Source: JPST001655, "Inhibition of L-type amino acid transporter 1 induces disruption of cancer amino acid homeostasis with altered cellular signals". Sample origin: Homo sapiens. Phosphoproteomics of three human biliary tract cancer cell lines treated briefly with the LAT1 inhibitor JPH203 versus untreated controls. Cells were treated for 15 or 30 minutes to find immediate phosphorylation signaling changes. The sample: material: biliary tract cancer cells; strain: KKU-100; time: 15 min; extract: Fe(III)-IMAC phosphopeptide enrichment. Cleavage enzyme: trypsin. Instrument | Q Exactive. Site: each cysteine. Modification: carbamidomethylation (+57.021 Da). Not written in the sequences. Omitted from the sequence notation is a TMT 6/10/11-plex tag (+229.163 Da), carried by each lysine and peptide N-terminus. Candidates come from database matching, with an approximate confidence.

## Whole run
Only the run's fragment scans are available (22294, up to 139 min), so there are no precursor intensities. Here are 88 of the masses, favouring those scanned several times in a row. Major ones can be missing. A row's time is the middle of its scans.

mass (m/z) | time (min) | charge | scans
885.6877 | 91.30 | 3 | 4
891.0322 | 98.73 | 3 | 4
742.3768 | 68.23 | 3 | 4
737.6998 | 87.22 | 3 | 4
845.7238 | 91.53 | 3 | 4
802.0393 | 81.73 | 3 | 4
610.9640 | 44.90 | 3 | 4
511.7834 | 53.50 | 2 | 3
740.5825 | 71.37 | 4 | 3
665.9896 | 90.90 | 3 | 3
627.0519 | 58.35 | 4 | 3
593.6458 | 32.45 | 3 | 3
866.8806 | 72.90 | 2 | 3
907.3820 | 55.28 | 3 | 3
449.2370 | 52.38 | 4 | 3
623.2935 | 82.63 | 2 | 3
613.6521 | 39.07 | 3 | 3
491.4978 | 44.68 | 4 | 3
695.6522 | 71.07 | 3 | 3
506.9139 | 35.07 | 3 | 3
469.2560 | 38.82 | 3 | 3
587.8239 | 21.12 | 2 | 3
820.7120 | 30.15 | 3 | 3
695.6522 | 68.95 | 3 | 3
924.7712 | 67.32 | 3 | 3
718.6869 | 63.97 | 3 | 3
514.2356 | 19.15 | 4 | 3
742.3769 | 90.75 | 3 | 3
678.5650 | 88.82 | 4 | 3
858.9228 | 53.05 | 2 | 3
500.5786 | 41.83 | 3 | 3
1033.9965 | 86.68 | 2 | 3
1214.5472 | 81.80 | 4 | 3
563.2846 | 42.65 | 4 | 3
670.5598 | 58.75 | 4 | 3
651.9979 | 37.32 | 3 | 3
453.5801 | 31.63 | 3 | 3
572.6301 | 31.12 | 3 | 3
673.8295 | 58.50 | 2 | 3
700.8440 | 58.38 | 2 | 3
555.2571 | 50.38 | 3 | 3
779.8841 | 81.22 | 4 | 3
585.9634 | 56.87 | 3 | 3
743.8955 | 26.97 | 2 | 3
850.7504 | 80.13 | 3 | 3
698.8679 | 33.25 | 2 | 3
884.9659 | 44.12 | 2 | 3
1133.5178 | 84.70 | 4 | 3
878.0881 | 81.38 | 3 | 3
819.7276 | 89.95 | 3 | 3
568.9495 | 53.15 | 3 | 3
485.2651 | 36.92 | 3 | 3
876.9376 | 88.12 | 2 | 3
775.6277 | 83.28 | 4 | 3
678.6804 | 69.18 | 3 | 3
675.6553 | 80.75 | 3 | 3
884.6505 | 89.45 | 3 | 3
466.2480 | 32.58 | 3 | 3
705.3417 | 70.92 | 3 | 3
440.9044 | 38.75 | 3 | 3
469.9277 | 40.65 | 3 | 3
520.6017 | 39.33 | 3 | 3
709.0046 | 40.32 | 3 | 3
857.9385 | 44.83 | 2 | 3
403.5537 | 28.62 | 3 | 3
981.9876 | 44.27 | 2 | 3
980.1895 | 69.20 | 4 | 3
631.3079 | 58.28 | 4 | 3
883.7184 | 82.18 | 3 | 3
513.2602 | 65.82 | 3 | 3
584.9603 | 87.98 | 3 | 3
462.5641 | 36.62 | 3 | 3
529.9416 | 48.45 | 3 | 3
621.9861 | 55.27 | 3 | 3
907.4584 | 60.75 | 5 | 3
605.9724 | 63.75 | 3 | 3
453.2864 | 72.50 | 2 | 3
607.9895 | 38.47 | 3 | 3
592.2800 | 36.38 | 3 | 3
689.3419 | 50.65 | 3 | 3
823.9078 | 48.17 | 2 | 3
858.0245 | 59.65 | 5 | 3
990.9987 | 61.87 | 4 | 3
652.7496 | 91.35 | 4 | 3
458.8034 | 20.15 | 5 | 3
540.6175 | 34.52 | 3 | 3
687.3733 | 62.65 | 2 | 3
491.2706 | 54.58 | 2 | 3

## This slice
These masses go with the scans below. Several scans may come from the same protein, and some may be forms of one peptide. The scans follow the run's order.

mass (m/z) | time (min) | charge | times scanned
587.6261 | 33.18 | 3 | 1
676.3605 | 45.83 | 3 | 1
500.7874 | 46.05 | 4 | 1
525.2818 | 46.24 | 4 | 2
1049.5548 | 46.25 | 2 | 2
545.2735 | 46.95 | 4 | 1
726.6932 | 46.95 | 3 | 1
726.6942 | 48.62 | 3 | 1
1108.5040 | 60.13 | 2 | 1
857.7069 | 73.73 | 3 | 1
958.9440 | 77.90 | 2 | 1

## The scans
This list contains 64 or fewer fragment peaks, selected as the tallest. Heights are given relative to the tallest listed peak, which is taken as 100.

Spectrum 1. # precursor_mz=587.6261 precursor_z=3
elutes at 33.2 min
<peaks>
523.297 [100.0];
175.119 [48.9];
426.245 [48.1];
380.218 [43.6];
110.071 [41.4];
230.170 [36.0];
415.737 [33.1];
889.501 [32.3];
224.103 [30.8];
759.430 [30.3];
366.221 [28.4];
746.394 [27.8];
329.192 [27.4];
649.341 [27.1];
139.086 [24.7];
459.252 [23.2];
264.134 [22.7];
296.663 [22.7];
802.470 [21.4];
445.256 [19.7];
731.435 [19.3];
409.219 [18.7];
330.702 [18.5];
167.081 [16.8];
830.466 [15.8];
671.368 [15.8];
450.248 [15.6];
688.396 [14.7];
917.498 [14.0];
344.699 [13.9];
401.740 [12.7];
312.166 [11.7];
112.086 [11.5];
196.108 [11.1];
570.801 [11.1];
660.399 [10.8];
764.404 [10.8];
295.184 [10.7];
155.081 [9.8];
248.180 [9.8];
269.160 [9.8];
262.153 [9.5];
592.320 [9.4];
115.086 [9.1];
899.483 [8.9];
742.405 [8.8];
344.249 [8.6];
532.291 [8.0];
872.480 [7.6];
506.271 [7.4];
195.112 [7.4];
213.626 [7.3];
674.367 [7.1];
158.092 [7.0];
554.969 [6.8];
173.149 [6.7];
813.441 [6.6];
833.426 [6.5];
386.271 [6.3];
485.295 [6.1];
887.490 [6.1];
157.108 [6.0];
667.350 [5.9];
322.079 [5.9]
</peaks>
Matches:
- RGSSAAASPGS(ph)PPPGR, 0.95
Explained peaks: 112.086 immonium R-NH3, 155.081 int PG, 157.108 y1-H2O, 158.092 y1-NH3, 175.119 y1, 195.112 int PP, 213.626 y4^2, 230.170 whole tag, 262.153 y5^2, 296.663 y6-H3PO4^2, 312.166 y3-NH3, 322.079 int PGS(ph), 329.192 y3, 344.699 b5^2, 380.218 b6^2, 386.271 b1, 409.219 y4-NH3, 415.737 b7^2, 426.245 y4, 450.248 b8-H2O^2, 459.252 b8^2, 506.271 y5-NH3, 523.297 y5, 554.969 p-H3PO4^3, 570.801 b11-H3PO4^2, 592.320 y6-H3PO4, 649.341 y7-H3PO4, 660.399 a5, 671.368 b5-NH3, 688.396 b5, 731.435 a6, 742.405 b6-NH3, 746.394 y8-H3PO4, 759.430 b6, 802.470 a7, 813.441 b7-NH3, 830.466 b7, 833.426 y9-H3PO4, 889.501 a8, 899.483 b8-H2O, 917.498 b8

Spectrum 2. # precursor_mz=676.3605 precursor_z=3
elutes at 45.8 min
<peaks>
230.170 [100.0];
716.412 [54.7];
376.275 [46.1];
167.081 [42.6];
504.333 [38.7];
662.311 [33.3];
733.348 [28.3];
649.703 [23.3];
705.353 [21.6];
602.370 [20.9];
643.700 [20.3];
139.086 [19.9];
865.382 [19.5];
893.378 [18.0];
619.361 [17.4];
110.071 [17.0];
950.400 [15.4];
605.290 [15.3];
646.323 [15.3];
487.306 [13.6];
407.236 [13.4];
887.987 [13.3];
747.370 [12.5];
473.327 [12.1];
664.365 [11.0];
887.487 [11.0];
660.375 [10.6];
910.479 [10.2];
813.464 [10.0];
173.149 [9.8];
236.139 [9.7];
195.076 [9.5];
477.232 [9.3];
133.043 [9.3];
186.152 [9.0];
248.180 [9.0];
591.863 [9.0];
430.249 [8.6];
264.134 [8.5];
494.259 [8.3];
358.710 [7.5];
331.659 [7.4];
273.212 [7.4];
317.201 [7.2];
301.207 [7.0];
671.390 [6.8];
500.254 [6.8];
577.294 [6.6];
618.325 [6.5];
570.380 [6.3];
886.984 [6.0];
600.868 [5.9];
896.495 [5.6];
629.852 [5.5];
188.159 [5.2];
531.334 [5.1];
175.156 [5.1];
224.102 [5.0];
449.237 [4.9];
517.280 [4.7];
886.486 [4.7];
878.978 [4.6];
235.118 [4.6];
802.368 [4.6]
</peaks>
Matches:
- AESETPGKS(ph)PEK, 0.99
Explained peaks: 230.170 whole tag, 273.212 a1, 301.207 b1, 376.275 y1, 430.249 b2, 487.306 y2-H2O, 517.280 b3, 591.863 y7-H3PO4^2, 602.370 y3, 618.325 a4, 629.852 b8^2, 643.700 p-H3PO4^3, 646.323 b4, 664.365 b9-H3PO4^2, 671.390 y4-H3PO4, 747.370 b5

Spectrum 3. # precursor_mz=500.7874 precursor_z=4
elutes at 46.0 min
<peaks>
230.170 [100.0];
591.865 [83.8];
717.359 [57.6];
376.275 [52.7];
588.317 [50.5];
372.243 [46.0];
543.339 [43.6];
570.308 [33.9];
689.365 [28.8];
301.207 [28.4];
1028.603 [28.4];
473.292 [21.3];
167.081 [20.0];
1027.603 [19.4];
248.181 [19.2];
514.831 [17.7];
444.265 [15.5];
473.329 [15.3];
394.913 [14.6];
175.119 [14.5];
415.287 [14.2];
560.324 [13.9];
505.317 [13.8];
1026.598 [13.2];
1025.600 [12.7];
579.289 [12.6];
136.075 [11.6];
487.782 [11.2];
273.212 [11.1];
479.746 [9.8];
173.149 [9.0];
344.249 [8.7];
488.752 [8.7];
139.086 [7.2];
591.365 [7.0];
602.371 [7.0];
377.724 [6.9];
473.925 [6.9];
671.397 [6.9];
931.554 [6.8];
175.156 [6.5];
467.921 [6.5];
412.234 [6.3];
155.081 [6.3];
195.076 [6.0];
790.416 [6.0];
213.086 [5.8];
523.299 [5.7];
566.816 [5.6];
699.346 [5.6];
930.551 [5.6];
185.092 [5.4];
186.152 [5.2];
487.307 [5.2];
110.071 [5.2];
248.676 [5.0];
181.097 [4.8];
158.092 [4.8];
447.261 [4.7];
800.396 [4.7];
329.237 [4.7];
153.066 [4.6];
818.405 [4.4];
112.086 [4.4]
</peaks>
Relative to scan 2, this peptide measures about 26.94 Da lighter. Recurring here: that scan's b1, y1 and y3.
Matches:
- AAESETPGKS(-h2o)PEK, 0.90
Explained peaks: 139.086 int S(-h2o)P-CO, 155.081 int PG, 167.081 int S(-h2o)P, 230.170 whole tag, 273.212 a1, 301.207 b1, 344.249 a2, 372.243 b2, 376.275 y1, 394.913 y7^3, 415.287 int GK, 473.292 a3, 487.307 y2-H2O, 505.317 y2, 514.831 y5^2, 543.339 y6^2, 560.324 a4, 570.308 b4-H2O, 588.317 b4, 591.865 y7^2, 602.371 y3, 671.397 y4, 689.365 a5, 699.346 b5-H2O, 717.359 b5, 790.416 a6, 800.396 b6-H2O, 818.405 b6

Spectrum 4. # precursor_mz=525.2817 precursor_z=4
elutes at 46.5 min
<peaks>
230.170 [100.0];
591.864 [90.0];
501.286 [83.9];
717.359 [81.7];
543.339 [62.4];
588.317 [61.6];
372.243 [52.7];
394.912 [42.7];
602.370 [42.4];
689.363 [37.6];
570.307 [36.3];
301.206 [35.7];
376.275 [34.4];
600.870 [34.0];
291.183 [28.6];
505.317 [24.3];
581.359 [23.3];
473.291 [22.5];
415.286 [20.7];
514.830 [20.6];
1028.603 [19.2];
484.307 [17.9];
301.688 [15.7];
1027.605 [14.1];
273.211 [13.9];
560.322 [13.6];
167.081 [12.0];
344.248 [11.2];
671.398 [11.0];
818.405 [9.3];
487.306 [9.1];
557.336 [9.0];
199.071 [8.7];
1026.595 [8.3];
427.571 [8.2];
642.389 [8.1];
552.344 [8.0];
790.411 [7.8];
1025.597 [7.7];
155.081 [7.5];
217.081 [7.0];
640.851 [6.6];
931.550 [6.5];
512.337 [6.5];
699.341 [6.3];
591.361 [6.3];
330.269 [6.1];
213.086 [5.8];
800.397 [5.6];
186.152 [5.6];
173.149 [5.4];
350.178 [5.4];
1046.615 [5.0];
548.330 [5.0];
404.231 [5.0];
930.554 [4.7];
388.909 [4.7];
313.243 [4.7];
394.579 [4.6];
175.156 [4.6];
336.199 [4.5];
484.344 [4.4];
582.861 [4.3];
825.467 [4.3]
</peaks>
Compared with scan 2, this peptide measures about 71.04 Da heavier. Recurring here: scan 2's b1, y1 and y3. Moved by the same mass: scan 2's b2 to 501.286 (b3 here), b3 to 588.317 (b4 here), b4 to 717.359 (b5 here), b5 to 818.405 (b6 here).
Matches:
- AAESETPGKS(ph)PEK, 0.99
Explained peaks: 155.081 int PG, 199.071 int ES-H2O, 217.081 int ES, 230.170 whole tag, 273.211 a1, 301.206 b1, 301.688 y3^2, 336.199 y4-H3PO4^2, 344.248 a2, 372.243 b2, 376.275 y1, 415.286 int GK, 427.571 y7^3, 473.291 a3, 487.306 y2-H2O, 501.286 b3, 505.317 y2, 512.337 int PGK, 514.830 y5-H3PO4^2, 543.339 y6-H3PO4^2, 560.322 a4, 570.307 b4-H2O, 588.317 b4, 591.864 y7-H3PO4^2, 602.370 y3, 640.851 y7^2, 642.389 y8-H3PO4^2, 689.363 a5, 717.359 b5, 790.411 y10-H2O^2, 800.397 b6-H2O, 818.405 b6

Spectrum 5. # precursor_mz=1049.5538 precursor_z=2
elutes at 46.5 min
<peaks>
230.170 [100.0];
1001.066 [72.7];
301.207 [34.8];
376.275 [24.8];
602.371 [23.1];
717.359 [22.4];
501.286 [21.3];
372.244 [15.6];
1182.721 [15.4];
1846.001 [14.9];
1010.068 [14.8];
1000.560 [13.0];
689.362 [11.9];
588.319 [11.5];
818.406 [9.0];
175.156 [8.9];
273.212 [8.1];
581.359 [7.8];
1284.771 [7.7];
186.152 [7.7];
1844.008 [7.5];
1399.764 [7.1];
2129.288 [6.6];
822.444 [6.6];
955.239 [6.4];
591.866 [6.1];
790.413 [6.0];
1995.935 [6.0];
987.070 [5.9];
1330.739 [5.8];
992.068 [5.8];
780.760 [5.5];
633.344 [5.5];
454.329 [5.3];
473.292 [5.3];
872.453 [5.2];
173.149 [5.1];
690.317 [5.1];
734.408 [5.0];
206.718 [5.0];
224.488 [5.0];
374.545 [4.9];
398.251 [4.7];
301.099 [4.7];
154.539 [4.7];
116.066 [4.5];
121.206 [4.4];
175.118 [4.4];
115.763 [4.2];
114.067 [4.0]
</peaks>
The same neutral mass as scan 4, in a different charge state and at about the same time. Shared peaks include scan 4's b1, b2, b3, b4, b5, b6, y1 and y3.
Matches:
- AAESETPGKS(ph)PEK, 0.99
Explained peaks: 230.170 whole tag, 273.212 a1, 301.207 b1, 372.244 b2, 376.275 y1, 473.292 a3, 501.286 b3, 588.319 b4, 591.866 y7-H3PO4^2, 602.371 y3, 689.362 a5, 717.359 b5, 790.413 y10-H2O^2, 818.406 b6, 1000.560 p-H3PO4^2, 1182.721 y7-H3PO4

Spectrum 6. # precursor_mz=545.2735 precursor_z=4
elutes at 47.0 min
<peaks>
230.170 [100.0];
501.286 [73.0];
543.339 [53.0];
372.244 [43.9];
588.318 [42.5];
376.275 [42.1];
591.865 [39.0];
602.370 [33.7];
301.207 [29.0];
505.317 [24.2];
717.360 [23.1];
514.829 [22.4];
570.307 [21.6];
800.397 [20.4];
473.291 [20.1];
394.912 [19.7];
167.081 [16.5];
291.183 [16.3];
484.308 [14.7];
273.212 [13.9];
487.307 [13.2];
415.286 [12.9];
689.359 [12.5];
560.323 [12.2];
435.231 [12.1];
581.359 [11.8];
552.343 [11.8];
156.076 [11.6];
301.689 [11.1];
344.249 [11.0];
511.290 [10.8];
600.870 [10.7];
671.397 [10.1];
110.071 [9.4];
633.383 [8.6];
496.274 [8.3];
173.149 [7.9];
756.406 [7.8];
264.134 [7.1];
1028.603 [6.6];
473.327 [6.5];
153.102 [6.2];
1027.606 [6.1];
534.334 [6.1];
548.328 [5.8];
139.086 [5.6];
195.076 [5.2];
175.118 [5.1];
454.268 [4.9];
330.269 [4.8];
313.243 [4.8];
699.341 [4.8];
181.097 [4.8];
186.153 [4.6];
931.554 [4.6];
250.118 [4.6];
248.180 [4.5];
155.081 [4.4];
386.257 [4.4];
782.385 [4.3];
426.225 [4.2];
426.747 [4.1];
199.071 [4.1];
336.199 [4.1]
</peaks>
Compared with scan 4, the neutral mass is about 79.97 Da heavier. Shared peaks include scan 4's b2, b3, b4, b5, y1, y2, y3 and y3^2.
Matches:
- AAESET(ph)PGKS(ph)PEK, 0.99
Explained peaks: 155.081 int PG, 230.170 whole tag, 273.212 a1, 301.207 b1, 301.689 y3^2, 336.199 y4-H3PO4^2, 344.249 a2, 372.244 b2, 376.275 y1, 415.286 int GK, 473.291 a3, 487.307 y2-H2O, 501.286 b3, 505.317 y2, 514.829 y5-H3PO4^2, 543.339 y6-H3PO4^2, 560.323 a4, 570.307 b4-H2O, 588.318 b4, 591.865 y7-H3PO4^2, 602.370 y3, 671.397 y4-H3PO4, 717.360 b5, 800.397 b6-H3PO4

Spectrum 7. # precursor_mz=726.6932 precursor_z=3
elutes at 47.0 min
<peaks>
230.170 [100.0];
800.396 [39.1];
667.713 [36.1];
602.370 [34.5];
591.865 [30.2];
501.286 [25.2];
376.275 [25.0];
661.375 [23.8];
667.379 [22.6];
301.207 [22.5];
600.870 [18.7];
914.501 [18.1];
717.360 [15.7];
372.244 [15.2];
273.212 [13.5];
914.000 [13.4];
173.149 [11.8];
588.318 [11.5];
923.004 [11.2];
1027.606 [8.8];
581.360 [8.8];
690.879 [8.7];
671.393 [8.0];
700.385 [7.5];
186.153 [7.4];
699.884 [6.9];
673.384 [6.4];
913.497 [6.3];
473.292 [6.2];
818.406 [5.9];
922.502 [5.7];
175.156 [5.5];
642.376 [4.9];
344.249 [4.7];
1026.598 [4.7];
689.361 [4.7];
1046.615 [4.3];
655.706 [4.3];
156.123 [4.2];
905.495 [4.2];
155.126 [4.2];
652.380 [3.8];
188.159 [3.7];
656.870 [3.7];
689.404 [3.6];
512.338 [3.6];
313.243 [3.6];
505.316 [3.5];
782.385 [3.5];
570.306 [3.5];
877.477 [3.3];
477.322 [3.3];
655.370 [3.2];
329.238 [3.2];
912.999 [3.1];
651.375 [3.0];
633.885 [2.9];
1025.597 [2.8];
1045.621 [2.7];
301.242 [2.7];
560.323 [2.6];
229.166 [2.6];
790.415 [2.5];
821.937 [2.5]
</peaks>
Same neutral mass as scan 6, in a different charge state and at about the same time. Shared peaks include scan 6's b1, b2, b3, b4, b5, y1, y2 and y3.
Matches:
- AAESET(ph)PGKS(ph)PEK, 0.99
Explained peaks: 230.170 whole tag, 273.212 a1, 301.207 b1, 344.249 a2, 372.244 b2, 376.275 y1, 473.292 a3, 501.286 b3, 505.316 y2, 512.338 int PGK, 560.323 a4, 570.306 b4-H2O, 588.318 b4, 591.865 y7-H3PO4^2, 602.370 y3, 671.393 y4-H3PO4, 689.361 a5, 717.360 b5, 790.415 y10-H3PO4^2, 800.396 b6-H3PO4

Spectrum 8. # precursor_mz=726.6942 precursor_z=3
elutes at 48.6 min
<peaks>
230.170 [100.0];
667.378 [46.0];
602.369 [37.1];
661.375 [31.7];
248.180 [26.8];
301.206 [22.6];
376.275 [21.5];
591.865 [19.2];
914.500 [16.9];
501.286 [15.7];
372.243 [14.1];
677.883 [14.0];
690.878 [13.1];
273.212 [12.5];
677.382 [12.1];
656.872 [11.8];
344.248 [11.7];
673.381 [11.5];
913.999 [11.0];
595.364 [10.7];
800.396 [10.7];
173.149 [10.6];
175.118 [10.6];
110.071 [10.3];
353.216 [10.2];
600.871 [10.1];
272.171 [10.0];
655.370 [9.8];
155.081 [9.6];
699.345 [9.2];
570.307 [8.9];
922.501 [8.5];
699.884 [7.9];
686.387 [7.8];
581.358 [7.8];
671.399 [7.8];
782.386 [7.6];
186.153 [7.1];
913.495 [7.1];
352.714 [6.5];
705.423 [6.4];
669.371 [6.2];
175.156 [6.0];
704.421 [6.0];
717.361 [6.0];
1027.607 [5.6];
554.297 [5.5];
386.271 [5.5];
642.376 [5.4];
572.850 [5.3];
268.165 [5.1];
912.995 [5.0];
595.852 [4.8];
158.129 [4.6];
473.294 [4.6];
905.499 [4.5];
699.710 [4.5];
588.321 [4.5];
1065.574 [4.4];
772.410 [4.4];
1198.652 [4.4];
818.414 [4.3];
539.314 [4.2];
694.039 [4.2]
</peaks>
The same precursor as scan 7, but 2 min later. Recurring here: that scan's b1, b2, b3, b4, b5, y1 and y3.
Matches:
- AAESET(ph)PGKS(ph)PEK, 0.98
Explained peaks: 230.170 whole tag, 273.212 a1, 301.206 b1, 344.248 a2, 372.243 b2, 376.275 y1, 473.294 a3, 501.286 b3, 570.307 b4-H2O, 588.321 b4, 591.865 y7-H3PO4^2, 602.369 y3, 694.039 p-H3PO4^3, 699.345 b5-H2O, 717.361 b5, 800.396 b6-H3PO4

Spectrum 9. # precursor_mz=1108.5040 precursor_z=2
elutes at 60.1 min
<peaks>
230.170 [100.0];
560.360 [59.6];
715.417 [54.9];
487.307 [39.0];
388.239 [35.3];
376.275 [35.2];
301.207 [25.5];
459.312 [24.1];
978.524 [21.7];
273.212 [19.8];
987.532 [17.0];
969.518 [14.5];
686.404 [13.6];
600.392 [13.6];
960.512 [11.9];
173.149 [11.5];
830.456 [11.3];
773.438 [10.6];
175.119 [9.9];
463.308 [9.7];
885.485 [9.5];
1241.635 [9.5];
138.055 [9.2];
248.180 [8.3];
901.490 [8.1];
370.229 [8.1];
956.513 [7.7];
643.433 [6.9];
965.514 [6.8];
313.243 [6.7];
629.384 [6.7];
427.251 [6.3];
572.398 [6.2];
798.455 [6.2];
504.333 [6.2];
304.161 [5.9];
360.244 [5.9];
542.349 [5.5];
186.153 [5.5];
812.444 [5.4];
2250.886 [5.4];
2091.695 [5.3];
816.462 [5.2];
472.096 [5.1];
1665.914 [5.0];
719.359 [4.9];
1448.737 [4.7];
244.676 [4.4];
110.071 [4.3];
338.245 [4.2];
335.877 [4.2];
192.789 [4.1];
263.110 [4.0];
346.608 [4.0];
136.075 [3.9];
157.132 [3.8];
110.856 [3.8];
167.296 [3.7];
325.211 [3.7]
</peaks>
Matches:
- ASVLDTS(ph)M(ox)SAGSGS(ph)PSK, 0.70
- ASVLDTSM(ox)S(ph)AGSGS(ph)PSK, 0.25
Too few site-determining ions to place the modification firmly.
Explained peaks under the best match: 230.170 whole tag, 273.212 a1, 301.207 b1, 360.244 a2, 370.229 b2-H2O, 376.275 y1, 388.239 b2, 459.312 a3, 463.308 y2, 487.307 b3, 542.349 y3-H2O, 560.360 y3, 572.398 a4, 600.392 b4, 629.384 y4-H3PO4, 686.404 y5-H3PO4, 715.417 b5, 773.438 y6-H3PO4, 798.455 b6-H2O, 816.462 b6, 830.456 y7-H3PO4, 885.485 b7-H3PO4, 901.490 y8-H3PO4

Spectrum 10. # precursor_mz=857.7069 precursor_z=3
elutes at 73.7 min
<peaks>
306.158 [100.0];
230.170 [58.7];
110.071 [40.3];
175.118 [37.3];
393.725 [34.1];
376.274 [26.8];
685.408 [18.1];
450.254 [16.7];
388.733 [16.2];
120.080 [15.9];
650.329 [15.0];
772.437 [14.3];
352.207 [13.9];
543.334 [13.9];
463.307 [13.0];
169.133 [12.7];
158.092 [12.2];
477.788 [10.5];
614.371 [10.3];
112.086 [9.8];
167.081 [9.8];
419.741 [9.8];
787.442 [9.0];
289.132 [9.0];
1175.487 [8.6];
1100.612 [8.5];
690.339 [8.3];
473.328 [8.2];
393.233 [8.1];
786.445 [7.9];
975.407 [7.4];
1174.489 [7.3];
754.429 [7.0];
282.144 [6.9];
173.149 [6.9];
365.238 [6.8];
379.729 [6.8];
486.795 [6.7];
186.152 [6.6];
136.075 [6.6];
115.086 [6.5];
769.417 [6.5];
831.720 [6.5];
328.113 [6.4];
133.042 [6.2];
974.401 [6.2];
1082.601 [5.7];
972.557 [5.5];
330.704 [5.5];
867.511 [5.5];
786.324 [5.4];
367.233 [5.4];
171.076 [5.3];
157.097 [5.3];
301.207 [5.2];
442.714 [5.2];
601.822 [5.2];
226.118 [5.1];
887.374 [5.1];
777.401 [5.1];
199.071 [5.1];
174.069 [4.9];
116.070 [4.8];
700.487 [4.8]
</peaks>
Matches:
- YGPRT(ph)PVSDDAESTSMFDMR, 0.98
Explained peaks: 112.086 immonium R-NH3, 120.080 immonium F, 136.075 immonium Y, 158.092 y1-NH3, 175.118 y1, 230.170 whole tag, 289.132 y2-NH3, 306.158 y2, 352.207 b4^2, 365.238 a1, 393.233 b1, 393.725 b5-H3PO4^2, 442.714 b5^2, 450.254 b2, 650.329 b10-H3PO4^2, 786.324 y6, 786.445 b5-H3PO4, 887.374 y7, 974.401 y8, 975.407 y8 13C, 1174.489 y10, 1175.487 y10 13C

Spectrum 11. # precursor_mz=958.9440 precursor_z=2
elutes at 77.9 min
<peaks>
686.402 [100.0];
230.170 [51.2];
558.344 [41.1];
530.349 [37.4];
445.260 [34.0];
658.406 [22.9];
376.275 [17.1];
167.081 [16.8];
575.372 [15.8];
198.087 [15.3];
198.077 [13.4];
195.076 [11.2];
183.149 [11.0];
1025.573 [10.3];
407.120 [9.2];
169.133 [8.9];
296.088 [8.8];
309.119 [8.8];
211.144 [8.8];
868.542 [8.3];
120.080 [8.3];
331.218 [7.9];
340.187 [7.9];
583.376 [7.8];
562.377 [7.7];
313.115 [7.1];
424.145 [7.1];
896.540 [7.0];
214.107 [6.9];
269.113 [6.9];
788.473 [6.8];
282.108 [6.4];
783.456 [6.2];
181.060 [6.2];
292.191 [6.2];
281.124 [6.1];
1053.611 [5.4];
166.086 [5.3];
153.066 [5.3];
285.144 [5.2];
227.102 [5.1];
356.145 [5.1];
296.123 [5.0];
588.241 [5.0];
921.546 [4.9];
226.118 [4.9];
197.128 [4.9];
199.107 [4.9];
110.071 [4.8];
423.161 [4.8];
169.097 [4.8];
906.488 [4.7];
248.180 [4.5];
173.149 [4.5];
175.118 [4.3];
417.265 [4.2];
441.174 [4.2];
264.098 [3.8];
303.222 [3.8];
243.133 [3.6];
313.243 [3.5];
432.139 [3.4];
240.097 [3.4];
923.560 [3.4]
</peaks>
Matches:
- TNLQPLES(ph)TQSQDF, 0.35
- TNLQPLESTQS(ph)QDF, 0.30
- TNLQPLEST(ph)QSQDF, 0.30
Too few site-determining ions to place the modification firmly.
Explained peaks under the best match: 120.080 immonium F, 166.086 y1, 230.170 whole tag, 303.222 a1, 331.218 b1, 340.187 int PLE, 417.265 a2, 445.260 b2, 530.349 a3, 558.344 b3, 658.406 a4, 686.402 b4, 783.456 b5, 868.542 a6, 896.540 b6, 1025.573 b7

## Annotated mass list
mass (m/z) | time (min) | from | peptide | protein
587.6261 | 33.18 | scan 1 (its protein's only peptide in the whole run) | RGSSAAASPGS(ph)PPPGR | STK32C (rests on one peptide)
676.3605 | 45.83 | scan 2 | AESETPGKS(ph)PEK | RSL1D1
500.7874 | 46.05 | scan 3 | AAESETPGKS(-h2o)PEK | RSL1D1
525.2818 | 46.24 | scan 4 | AAESETPGKS(ph)PEK | RSL1D1
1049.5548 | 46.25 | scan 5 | AAESETPGKS(ph)PEK | RSL1D1
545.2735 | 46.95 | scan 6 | AAESET(ph)PGKS(ph)PEK | RSL1D1
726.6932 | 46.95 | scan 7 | AAESET(ph)PGKS(ph)PEK | RSL1D1
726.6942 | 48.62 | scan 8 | AAESET(ph)PGKS(ph)PEK | RSL1D1
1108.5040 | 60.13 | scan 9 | ASVLDTS(ph)M(ox)SAGSGS(ph)PSK (site uncertain) | LIMCH1
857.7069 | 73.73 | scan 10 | YGPRT(ph)PVSDDAESTSMFDMR | LIMCH1
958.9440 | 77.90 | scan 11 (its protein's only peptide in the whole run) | TNLQPLES(ph)TQSQDF (site uncertain) | GINS2 (rests on one peptide)

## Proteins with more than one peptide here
- Scans 2, 3, 4, 5, 6, 7 and 8: 2 peptides of Ribosomal L1 domain-containing protein 1 (RSL1D1, O76021). These scans cover residues 418-430 of its 490 residues.
- Scans 9 and 10: 2 peptides of LIM and calponin homology domains-containing protein 1 (LIMCH1, Q9UPQ0). These scans cover residues 313-332 and 510-526 of its 1083 residues.